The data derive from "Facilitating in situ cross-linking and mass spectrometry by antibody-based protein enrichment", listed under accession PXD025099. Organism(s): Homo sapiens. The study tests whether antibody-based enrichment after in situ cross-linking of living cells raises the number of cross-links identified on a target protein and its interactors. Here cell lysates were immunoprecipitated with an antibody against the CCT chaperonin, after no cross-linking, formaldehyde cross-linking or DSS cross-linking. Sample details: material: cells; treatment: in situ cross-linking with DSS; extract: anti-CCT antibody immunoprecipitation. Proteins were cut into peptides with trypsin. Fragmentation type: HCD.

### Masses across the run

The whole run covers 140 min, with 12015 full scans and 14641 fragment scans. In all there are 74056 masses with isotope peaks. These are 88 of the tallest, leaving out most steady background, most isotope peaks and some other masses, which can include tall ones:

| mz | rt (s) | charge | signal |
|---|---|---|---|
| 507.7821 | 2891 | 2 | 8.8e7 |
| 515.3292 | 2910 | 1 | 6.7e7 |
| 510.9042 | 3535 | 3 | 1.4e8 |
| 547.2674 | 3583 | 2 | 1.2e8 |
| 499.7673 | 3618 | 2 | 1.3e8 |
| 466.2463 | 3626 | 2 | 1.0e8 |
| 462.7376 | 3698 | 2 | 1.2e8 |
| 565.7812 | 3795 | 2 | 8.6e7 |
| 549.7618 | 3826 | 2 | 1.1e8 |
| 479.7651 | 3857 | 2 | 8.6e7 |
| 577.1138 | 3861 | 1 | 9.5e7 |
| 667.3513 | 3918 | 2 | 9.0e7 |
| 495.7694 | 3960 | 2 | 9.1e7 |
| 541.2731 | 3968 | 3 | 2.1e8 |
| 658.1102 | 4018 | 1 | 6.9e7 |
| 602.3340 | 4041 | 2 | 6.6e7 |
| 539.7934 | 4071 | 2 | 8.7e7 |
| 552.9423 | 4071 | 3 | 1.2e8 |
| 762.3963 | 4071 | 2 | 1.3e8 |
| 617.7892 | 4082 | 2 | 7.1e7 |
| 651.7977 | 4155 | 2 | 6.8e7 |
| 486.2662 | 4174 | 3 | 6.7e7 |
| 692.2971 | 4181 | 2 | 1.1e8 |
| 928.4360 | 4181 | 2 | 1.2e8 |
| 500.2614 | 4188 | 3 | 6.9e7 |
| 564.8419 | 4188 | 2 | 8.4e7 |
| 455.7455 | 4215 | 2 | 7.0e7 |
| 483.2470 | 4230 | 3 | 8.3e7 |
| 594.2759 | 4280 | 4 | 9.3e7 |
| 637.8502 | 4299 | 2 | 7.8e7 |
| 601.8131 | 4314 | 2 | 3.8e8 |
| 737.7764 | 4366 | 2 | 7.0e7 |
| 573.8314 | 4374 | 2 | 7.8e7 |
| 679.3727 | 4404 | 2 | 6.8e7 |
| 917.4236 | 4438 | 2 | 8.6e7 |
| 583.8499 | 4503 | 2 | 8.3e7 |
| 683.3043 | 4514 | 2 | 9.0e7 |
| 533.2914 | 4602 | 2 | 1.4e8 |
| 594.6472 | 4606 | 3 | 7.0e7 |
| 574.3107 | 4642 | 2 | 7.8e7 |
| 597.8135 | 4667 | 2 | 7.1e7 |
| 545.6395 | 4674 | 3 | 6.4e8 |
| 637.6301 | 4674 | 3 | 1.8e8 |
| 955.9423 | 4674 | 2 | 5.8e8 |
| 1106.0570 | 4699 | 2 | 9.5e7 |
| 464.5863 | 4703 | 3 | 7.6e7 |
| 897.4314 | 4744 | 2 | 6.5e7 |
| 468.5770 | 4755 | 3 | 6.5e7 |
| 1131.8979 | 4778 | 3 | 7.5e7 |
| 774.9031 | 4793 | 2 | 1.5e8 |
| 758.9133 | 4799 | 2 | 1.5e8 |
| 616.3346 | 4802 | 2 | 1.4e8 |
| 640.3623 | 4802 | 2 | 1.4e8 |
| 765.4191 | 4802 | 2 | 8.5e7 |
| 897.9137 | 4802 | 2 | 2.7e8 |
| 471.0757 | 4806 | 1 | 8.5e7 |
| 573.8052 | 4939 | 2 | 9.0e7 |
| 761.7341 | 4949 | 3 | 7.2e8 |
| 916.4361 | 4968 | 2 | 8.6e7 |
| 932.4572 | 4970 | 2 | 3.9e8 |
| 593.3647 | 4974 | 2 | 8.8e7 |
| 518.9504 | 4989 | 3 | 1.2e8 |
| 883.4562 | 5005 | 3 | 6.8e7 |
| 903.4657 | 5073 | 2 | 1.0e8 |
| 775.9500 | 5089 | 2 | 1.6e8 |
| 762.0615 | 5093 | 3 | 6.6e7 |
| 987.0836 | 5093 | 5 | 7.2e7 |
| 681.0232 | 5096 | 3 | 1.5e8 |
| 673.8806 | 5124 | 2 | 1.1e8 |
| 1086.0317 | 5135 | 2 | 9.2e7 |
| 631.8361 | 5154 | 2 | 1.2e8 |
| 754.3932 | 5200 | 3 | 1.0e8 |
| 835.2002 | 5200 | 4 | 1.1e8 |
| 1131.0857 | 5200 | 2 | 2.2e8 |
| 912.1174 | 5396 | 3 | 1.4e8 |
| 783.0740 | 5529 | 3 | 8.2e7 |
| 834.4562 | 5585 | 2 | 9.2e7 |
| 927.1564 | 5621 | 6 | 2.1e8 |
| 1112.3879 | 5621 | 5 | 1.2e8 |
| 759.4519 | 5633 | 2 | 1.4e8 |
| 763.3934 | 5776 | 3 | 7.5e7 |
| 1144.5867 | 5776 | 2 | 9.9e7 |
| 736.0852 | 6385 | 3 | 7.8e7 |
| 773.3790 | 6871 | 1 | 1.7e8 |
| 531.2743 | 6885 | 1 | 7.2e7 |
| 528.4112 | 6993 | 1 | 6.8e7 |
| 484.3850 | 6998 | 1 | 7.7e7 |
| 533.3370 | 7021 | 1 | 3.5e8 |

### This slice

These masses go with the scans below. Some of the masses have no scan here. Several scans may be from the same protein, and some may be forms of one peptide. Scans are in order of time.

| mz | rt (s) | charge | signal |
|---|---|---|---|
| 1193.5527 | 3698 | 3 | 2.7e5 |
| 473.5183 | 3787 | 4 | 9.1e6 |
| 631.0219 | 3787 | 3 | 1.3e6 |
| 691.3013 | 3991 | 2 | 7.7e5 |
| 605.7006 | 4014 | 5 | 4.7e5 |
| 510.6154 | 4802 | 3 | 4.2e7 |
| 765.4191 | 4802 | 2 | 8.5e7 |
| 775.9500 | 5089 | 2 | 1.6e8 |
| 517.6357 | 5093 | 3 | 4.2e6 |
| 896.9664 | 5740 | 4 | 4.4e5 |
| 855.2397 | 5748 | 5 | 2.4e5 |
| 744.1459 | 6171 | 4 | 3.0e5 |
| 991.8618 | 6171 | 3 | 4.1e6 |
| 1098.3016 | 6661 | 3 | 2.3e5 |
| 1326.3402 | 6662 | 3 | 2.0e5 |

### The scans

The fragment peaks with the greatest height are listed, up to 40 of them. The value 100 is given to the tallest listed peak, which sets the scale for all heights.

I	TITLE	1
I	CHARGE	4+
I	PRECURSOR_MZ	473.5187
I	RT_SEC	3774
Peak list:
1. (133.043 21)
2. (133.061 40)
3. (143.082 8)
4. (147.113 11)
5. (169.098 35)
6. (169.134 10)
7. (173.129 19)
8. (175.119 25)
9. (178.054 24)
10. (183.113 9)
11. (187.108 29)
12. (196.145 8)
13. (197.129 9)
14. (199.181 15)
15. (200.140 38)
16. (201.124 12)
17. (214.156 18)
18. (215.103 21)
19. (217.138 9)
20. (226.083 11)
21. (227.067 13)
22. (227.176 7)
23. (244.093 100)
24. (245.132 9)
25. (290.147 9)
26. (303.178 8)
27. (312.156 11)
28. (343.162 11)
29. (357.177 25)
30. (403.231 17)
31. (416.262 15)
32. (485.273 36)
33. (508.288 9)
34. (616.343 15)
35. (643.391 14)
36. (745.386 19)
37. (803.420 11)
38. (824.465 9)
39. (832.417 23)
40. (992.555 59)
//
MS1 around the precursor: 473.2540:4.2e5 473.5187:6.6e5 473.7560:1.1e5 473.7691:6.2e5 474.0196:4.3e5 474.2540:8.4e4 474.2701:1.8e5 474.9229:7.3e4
Fragment matches: {"y1 +K": 147.113, "y5": 485.273, "y9": 824.465, "y11 +PA": 992.555, "b2 +VD": 215.103, "b3 +Q": 343.162, "a2": 187.108, "internal DQI": 357.177, "internal PAGGPK": 508.288}
Best candidate: VDQIIMAKPAGGPKPPSGK - highly likely, 90%
From: T-complex protein 1 subunit theta (CCT8, P50990)

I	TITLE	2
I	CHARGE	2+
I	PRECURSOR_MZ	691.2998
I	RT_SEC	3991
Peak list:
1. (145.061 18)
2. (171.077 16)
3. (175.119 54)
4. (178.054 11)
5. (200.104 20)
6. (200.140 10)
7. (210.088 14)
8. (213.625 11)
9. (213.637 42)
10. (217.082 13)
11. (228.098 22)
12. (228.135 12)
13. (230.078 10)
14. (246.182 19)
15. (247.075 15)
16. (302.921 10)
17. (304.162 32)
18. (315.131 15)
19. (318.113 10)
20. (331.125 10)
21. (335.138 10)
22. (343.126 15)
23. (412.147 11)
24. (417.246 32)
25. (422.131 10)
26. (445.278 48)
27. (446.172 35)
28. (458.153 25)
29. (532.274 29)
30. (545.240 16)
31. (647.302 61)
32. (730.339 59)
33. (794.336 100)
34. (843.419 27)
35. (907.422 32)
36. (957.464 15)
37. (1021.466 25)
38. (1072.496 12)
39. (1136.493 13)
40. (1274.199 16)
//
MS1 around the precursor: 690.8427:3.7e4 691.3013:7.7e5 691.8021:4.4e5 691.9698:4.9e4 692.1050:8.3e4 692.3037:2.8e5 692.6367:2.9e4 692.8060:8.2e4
Fragment matches: {"y1 +R": 175.119, "y2 +E": 304.162, "y3 +I": 417.246, "y4 +D": 532.274, "y5 +D": 647.302, "y6 +M(+15.99)": 794.336, "y7 +L": 907.422, "y8 +N": 1021.466, "y9 +D": 1136.493, "b2 +GS": 145.061, "y6-CH4SO": 730.339, "y7-CH4SO": 843.419, "y8-CH4SO": 957.464, "y9-CH4SO": 1072.496, "b3-H2O": 228.098, "b4-H2O": 343.126, "b5-NH3": 458.153, "internal NL-CO": 200.140, "internal TD": 217.082, "internal NL": 228.135, "internal DN": 230.078, "internal TDN": 331.125}
Best candidate: GSTDNLM(+15.99)DDIER - almost certain, 99%
From: T-complex protein 1 subunit theta (CCT8, P50990)

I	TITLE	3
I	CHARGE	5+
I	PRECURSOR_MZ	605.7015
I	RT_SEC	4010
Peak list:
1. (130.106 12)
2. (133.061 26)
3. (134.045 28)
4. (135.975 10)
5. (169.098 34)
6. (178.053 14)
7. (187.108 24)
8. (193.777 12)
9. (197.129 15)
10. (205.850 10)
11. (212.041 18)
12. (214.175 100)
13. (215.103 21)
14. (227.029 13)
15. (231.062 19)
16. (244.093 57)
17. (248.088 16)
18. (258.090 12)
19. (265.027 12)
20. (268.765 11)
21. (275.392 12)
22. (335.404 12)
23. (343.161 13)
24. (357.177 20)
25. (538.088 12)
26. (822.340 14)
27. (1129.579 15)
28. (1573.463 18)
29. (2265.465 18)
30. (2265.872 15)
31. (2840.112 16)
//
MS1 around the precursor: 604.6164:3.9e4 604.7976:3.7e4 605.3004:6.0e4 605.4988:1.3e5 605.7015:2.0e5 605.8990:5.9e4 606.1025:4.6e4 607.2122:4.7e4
Fragment matches: {"y1 +D": 134.045, "y2 +N": 248.088, "b2 +VD": 215.103, "b3 +Q": 343.161, "y2-NH3": 231.062, "a2": 187.108}
Best candidate: VDQIIMAKPAGGPKPPSGKKDWDDDQND at M+2 - about even, 60% / another sequence or form - about even, 40%
From: T-complex protein 1 subunit theta (CCT8, P50990), if the peptide is right

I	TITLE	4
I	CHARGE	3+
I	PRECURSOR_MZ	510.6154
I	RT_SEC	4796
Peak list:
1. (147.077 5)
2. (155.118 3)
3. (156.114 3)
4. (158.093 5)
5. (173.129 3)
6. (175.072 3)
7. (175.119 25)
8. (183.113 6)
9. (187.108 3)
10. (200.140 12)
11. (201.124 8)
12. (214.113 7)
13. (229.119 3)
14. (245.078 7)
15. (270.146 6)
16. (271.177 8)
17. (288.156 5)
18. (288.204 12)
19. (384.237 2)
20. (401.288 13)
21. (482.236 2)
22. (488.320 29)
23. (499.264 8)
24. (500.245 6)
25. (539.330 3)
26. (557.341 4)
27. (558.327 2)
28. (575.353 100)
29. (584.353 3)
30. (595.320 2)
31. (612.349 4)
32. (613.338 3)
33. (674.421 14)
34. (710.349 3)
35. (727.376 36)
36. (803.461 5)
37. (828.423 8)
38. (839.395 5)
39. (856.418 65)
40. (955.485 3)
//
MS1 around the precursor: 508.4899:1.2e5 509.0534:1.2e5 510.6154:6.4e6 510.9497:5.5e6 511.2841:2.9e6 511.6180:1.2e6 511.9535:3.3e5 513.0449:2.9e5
Fragment matches: {"y1 +R": 175.119, "y2 +L": 288.204, "y3 +L": 401.288, "y4 +S": 488.320, "y5 +S": 575.353, "y6 +V": 674.421, "y7 +E": 803.461, "b3 +NLR": 384.237, "b4 +D": 499.264, "b5 +I": 612.349, "b6 +D": 727.376, "b7 +E": 856.418, "b8 +V": 955.485, "y1-NH3": 158.093, "y2-NH3": 271.177, "y5-H2O": 557.341, "y5-NH3": 558.327, "b4-NH3": 482.236, "b5-NH3": 595.320, "b6-NH3": 710.349, "b7-NH3": 839.395, "a2": 200.140, "a5": 584.353, "a7": 828.423, "internal SS-CO": 147.077, "internal SL-CO": 173.129, "internal SS": 175.072, "internal SL-H2O": 183.113, "internal VS": 187.108, "internal SL": 201.124, "internal DI": 229.119, "internal DE": 245.078, "internal SSL-H2O": 270.146, "internal SSL": 288.156, "internal RDID": 500.245}
Best candidate: NLRDIDEVSSLLR - almost certain, 99%
From: T-complex protein 1 subunit theta (CCT8, P50990)

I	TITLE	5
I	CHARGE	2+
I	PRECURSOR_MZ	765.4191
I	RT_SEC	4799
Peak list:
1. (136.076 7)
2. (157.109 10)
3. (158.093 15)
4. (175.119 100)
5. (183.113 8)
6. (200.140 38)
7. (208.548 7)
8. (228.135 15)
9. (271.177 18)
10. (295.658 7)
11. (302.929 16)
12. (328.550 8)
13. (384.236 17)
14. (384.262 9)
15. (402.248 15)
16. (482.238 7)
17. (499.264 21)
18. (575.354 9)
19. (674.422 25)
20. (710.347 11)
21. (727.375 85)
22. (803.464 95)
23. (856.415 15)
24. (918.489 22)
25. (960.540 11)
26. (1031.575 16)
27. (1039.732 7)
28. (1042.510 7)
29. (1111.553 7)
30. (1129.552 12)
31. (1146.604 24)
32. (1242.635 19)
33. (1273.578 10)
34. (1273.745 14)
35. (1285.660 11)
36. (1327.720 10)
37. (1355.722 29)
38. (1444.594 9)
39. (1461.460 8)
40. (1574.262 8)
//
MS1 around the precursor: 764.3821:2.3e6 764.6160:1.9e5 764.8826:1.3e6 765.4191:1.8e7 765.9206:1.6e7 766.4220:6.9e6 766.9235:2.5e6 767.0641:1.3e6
The same neutral mass as scan 4, in a different charge state and at about the same time. The peaks in common include that scan's b3, b4, b6, b7, y1, y5, y6 and y7.
Fragment matches: {"y1 +R": 175.119, "y5": 575.354, "y6 +V": 674.422, "y7 +E": 803.464, "y8 +D": 918.489, "y9 +I": 1031.575, "y10 +D": 1146.604, "b2 +NL": 228.135, "b3 +R": 384.236, "b4 +D": 499.264, "b6 +ID": 727.375, "b7 +E": 856.415, "b9 +VS": 1042.510, "b10 +S": 1129.552, "b11 +L": 1242.635, "b12 +L": 1355.722, "y1-H2O": 157.109, "y1-NH3": 158.093, "y2-NH3": 271.177, "y3-NH3": 384.262, "b4-NH3": 482.238, "b6-NH3": 710.347, "a2": 200.140, "a12": 1327.720}
Best candidate: NLRDIDEVSSLLR - almost certain, 99%
From: T-complex protein 1 subunit theta (CCT8, P50990)

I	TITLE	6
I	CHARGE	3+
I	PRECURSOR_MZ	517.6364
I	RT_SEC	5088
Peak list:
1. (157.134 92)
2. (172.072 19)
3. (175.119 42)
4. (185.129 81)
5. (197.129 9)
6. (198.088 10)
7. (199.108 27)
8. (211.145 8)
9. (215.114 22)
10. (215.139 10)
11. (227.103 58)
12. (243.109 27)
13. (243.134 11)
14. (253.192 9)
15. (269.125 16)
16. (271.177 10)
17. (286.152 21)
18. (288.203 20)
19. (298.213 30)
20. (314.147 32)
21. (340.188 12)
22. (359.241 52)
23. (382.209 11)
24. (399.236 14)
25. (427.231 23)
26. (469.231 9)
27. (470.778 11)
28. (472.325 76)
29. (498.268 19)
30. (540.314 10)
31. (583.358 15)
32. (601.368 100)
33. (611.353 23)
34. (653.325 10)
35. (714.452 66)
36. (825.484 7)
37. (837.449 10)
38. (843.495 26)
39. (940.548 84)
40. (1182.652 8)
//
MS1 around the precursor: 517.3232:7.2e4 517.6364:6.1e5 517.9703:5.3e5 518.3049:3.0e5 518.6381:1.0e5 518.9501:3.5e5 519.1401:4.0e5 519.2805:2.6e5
Fragment matches: {"y1 +R": 175.119, "y2 +L": 288.203, "y3 +A": 359.241, "y4 +L": 472.325, "y5 +E": 601.368, "y6 +I": 714.452, "y7 +E": 843.495, "y8 +P": 940.548, "y8++": 470.778, "y12": 1182.652, "b2 +AL": 185.129, "b3 +I": 298.213, "b7": 540.314, "b8 +A": 611.353, "b10 +PE": 837.449, "y2-NH3": 271.177, "y5-H2O": 583.358, "y7-H2O": 825.484, "a2": 157.134, "internal GGG": 172.072, "internal PE-CO": 199.108, "internal EI-CO": 215.139, "internal PE": 227.103, "internal AGGG": 243.109, "internal EI": 243.134, "internal PEI": 340.188, "internal PEIE": 469.231}
Best candidate: ALIAGGGAPEIELALR - almost certain, 99%
From: T-complex protein 1 subunit delta (CCT4, P50991)

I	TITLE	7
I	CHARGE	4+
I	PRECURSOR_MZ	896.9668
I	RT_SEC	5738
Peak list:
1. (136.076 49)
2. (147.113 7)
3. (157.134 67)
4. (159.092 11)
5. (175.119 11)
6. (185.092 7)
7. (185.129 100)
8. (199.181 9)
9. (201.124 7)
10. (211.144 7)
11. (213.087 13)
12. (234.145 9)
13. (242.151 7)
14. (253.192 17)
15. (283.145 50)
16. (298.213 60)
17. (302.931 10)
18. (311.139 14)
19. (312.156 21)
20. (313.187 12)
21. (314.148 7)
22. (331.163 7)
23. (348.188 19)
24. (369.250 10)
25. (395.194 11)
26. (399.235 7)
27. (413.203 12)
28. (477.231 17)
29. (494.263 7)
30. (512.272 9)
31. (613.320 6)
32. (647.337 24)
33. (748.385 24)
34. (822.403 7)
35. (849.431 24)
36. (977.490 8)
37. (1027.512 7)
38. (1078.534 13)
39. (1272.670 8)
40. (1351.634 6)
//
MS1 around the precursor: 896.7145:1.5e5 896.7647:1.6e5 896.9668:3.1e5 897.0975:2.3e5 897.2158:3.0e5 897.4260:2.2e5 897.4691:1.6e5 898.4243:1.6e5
Fragment matches: {"y1 +R": 175.119, "b2 +AL": 185.129, "b3 +I": 298.213, "b4 +A": 369.250, "a2": 157.134, "internal LS": 201.124, "internal IAG": 242.151, "imm. Y": 136.076}
Best candidate: ALIAGGGAPEIELALRLTEYSRTLSGMESYC(+57.02)VR at M+1 - about even, 60% / another sequence or form - about even, 40%
From: T-complex protein 1 subunit delta (CCT4, P50991), if the peptide is right

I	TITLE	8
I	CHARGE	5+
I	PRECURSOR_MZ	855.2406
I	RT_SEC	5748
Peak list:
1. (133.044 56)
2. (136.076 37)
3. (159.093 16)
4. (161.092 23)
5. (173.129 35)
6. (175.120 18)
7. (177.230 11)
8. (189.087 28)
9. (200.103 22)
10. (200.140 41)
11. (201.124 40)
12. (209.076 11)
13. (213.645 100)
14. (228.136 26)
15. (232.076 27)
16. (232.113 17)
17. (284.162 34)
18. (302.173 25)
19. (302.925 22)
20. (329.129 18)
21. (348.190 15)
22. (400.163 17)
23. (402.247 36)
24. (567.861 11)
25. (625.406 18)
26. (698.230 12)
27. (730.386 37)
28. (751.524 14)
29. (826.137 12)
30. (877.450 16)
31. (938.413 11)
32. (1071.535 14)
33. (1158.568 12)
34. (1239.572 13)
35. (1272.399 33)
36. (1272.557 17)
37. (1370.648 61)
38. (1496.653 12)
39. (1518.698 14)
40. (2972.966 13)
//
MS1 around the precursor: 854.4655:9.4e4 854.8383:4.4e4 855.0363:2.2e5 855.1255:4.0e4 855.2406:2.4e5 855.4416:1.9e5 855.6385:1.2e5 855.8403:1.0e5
Fragment matches: {"y1 +R": 175.120, "y3 +NI": 402.247, "y6 +NVD": 730.386, "y7 +F": 877.450, "y9 +GH": 1071.535, "y10 +S": 1158.568, "y12 +PD": 1370.648, "b2 +TS": 189.087, "b3 +I": 302.173, "b11": 1239.572, "b3-H2O": 284.162, "a2": 161.092, "internal SIF": 348.190, "imm. C(cam)": 133.044, "imm. Y": 136.076}
Best candidate: TSIMSKQYGNEVFLAKLIAQAC(+57.02)VSIFPDSGHFNVDNIR at M+2 - highly likely, 90%
From: T-complex protein 1 subunit theta (CCT8, P50990)

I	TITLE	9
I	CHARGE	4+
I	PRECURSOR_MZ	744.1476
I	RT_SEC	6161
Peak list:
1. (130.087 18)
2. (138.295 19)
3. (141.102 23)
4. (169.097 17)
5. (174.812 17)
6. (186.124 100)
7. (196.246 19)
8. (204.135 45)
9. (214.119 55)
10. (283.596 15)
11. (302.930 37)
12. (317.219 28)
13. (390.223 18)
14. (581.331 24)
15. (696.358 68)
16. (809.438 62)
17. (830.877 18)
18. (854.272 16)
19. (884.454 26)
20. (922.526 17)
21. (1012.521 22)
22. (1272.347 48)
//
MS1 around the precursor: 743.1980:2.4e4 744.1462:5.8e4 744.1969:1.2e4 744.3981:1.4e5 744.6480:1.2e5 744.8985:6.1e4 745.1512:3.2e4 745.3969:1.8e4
Fragment matches: {"y2 +GK": 204.135, "y3 +L": 317.219, "y5 +TY": 581.331, "y6 +D": 696.358, "y7 +L": 809.438, "y8 +I": 922.526, "b2 +NV": 214.119, "y1-NH3": 130.087, "a2": 186.124, "internal PA-CO": 141.102, "internal PA": 169.097}
Best candidate: NVGLDIEAEVPAVKDMLEAGILDTYLGK - highly likely, 90%
From: T-complex protein 1 subunit theta (CCT8, P50990)

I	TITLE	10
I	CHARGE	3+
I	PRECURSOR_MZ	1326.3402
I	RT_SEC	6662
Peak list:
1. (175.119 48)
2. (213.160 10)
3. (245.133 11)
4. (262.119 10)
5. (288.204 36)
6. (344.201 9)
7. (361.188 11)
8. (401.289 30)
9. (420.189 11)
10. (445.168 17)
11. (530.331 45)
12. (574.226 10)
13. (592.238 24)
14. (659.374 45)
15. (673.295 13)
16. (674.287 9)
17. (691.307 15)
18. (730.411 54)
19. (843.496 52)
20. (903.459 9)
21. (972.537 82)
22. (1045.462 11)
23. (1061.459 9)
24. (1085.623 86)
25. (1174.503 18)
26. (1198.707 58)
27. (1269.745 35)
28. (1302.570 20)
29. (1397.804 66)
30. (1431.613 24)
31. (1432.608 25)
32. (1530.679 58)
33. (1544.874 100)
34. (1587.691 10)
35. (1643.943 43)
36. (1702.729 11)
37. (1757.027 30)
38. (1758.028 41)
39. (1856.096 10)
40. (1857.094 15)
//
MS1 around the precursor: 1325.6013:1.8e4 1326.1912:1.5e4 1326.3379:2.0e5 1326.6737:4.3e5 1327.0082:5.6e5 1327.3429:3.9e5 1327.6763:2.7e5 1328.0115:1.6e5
Fragment matches: {"y1 +R": 175.119, "y2 +L": 288.204, "y3 +L": 401.289, "y4 +E": 530.331, "y5 +E": 659.374, "y6 +A": 730.411, "y7 +L": 843.496, "y8 +E": 972.537, "y9 +L": 1085.623, "y10 +L": 1198.707, "y11 +A": 1269.745, "y13 +AG": 1397.804, "y14 +F": 1544.874, "y15 +V": 1643.943, "y16 +L": 1757.027, "y17 +V": 1856.096, "b2 +MI": 245.133, "b3 +V": 344.201, "b9": 1045.462, "b10 +E": 1174.503, "b11 +Q": 1302.570, "b12 +E": 1431.613, "b13 +V": 1530.679, "b14 +G": 1587.691, "b15 +D": 1702.729, "b19++": 1061.459, "internal IV": 213.160, "internal NF": 262.119, "internal NFV": 361.188, "internal GTNF": 420.189, "b12 isotope": 1432.608, "y16 isotope": 1758.028, "y17 isotope": 1857.094}
Best candidate: MIVMASHM(+15.99)QEQEVGDGTNFVLVFAGALLELAEELLR - about even, 55% / MIVM(+15.99)ASHMQEQEVGDGTNFVLVFAGALLELAEELLR - about even, 45%
Same sequence; the site is what is uncertain.
From: T-complex protein 1 subunit theta (CCT8, P50990)

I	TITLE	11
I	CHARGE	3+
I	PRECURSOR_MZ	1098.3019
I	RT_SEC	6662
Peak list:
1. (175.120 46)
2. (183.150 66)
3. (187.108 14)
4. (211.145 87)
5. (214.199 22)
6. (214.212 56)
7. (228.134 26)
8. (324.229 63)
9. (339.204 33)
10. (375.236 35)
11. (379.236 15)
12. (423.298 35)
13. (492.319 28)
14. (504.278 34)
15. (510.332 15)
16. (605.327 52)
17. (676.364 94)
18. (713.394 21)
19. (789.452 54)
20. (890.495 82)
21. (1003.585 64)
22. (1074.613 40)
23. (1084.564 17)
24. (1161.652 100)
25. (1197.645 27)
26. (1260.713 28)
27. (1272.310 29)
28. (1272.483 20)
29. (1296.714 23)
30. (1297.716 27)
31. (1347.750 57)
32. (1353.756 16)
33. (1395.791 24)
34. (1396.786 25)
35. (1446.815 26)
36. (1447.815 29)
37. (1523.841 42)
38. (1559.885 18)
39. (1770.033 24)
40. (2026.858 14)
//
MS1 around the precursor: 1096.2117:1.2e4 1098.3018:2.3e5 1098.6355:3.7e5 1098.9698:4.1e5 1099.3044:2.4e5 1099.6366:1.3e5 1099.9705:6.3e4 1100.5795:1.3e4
Fragment matches: {"y1 +R": 175.120, "y3 +TV": 375.236, "y4 +E": 504.278, "y5 +T": 605.327, "y6 +A": 676.364, "y7 +L": 789.452, "y8 +T": 890.495, "y9 +L": 1003.585, "y10 +A": 1074.613, "y11 +S": 1161.652, "y12 +V": 1260.713, "y13 +S": 1347.750, "y14 +V": 1446.815, "y15 +L": 1559.885, "y17 +PL": 1770.033, "y27++": 1447.815, "b7": 713.394, "b10 +LEE": 1084.564, "b11 +L": 1197.645, "b12 +V": 1296.714, "b13 +V": 1395.791, "b14 +Q": 1523.841, "internal PL-CO": 183.150, "internal VS": 187.108, "internal PL": 211.145, "internal NI": 228.134, "internal PLL": 324.229, "internal QPL": 339.204, "internal PLLV": 423.298, "internal PLLVS": 510.332, "b12 isotope": 1297.716, "b13 isotope": 1396.786}
Best candidate: (+43.01)-KGGISNILEELVVQPLLVSVSALTLATETVR - about even, 50% / another sequence or form - about even, 50%
From: T-complex protein 1 subunit delta (CCT4, P50991), if the peptide is right

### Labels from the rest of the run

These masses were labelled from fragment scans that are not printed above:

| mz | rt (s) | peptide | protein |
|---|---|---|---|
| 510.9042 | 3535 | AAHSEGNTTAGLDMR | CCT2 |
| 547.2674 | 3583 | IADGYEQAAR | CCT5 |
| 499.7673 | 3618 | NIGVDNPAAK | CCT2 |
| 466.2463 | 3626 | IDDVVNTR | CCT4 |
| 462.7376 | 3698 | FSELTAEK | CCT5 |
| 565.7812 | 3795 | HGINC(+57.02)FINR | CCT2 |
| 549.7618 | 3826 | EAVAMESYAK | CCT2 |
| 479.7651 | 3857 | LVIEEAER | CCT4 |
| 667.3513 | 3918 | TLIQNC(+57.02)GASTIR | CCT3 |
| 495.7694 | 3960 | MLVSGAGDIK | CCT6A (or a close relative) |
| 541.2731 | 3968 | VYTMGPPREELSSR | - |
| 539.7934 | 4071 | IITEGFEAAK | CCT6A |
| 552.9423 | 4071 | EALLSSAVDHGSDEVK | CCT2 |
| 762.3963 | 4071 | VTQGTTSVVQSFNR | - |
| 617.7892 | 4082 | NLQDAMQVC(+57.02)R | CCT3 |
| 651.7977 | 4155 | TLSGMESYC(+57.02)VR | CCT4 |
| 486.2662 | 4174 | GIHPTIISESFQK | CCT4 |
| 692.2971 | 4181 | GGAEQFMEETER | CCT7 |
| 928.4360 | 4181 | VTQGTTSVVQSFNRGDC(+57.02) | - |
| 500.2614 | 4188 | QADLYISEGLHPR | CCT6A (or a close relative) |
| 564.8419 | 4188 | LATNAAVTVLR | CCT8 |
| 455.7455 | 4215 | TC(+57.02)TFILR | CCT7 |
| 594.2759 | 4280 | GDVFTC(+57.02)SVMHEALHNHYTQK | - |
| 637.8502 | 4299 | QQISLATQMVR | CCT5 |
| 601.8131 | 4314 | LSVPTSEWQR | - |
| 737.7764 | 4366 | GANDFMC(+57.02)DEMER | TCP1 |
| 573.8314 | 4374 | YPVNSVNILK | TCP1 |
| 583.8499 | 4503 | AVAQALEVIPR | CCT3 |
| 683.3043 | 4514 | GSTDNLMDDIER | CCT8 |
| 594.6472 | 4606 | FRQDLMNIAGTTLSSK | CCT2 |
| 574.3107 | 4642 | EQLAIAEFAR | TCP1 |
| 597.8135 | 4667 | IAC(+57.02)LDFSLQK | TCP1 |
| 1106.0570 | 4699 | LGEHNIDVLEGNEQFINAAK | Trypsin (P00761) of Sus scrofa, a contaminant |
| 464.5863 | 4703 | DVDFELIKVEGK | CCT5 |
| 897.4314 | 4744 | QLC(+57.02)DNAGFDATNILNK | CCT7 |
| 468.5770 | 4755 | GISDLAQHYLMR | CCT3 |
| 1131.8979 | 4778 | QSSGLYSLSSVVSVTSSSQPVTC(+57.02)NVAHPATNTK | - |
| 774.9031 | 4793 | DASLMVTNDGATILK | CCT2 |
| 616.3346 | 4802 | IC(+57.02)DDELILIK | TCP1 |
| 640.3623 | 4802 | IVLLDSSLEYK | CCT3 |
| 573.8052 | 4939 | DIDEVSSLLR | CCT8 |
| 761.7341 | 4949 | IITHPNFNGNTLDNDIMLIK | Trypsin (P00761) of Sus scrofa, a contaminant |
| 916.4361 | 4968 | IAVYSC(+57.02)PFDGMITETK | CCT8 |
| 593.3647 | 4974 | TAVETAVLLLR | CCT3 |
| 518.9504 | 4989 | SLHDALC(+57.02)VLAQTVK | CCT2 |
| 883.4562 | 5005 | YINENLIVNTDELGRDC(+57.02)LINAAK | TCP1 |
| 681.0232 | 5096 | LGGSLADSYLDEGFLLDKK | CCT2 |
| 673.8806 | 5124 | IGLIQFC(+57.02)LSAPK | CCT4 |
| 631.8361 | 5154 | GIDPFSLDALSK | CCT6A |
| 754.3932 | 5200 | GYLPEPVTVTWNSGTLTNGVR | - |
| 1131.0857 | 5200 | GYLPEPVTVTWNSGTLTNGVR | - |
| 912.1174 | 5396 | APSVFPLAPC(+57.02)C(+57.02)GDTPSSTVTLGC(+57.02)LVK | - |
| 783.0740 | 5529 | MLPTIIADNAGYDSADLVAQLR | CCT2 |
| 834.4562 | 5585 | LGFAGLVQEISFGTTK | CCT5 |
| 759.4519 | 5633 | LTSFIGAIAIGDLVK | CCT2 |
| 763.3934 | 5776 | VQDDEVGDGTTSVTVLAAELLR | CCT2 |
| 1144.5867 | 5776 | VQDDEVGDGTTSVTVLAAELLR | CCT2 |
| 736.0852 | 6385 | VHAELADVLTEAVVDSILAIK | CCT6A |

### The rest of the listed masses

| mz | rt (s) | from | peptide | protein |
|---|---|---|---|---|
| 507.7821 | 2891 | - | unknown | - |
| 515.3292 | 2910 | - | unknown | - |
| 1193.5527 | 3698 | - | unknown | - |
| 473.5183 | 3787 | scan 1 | VDQIIMAKPAGGPKPPSGK | CCT8 |
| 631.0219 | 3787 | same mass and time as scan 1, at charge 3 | VDQIIMAKPAGGPKPPSGK | CCT8 |
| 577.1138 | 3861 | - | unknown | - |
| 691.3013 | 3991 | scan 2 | GSTDNLM(+15.99)DDIER | CCT8 |
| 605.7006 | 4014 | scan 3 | VDQIIMAKPAGGPKPPSGKKDWDDDQND at M+2 (uncertain) | CCT8, if the peptide is right |
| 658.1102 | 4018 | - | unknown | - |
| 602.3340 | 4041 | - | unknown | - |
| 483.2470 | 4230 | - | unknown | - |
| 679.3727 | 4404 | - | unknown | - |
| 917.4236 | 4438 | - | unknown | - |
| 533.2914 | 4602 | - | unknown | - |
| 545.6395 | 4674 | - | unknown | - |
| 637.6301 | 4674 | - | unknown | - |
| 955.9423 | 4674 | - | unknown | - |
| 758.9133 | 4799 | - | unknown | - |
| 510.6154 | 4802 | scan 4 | NLRDIDEVSSLLR | CCT8 |
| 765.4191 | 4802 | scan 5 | NLRDIDEVSSLLR | CCT8 |
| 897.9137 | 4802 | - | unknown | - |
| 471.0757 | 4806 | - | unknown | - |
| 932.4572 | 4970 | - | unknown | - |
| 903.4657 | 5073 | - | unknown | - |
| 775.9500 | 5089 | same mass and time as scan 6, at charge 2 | ALIAGGGAPEIELALR | CCT4 |
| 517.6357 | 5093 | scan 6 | ALIAGGGAPEIELALR | CCT4 |
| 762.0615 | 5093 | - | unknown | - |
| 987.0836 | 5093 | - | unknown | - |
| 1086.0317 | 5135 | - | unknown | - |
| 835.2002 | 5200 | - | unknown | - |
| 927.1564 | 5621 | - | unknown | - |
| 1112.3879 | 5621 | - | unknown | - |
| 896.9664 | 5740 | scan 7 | ALIAGGGAPEIELALRLTEYSRTLSGMESYC(+57.02)VR at M+1 (uncertain) | CCT4, if the peptide is right |
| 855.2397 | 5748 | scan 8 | TSIMSKQYGNEVFLAKLIAQAC(+57.02)VSIFPDSGHFNVDNIR at M+2 | CCT8 |
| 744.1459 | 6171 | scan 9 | NVGLDIEAEVPAVKDMLEAGILDTYLGK | CCT8 |
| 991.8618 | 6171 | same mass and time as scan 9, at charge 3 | NVGLDIEAEVPAVKDMLEAGILDTYLGK | CCT8 |
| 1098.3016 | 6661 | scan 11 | (+43.01)-KGGISNILEELVVQPLLVSVSALTLATETVR (uncertain) | CCT4, if the peptide is right |
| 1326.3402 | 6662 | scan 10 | MIVMASHM(+15.99)QEQEVGDGTNFVLVFAGALLELAEELLR (site uncertain) | CCT8 |
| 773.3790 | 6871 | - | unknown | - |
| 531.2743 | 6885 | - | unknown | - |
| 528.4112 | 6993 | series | probably a PEG-type polymer or detergent, one of a series with steps of C2H4O | - |
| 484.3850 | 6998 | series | probably a PEG-type polymer or detergent, one of a series with steps of C2H4O | - |
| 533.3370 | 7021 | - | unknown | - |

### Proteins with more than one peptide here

- Scans 1, 2, 4, 5, 8, 9 and 10: 6 peptides of T-complex protein 1 subunit theta (CCT8, P50990). These scans cover residues 85-120, 153-203, 379-390, 477-504 and 521-539 of its 548 residues. Scan 3 may belong here too.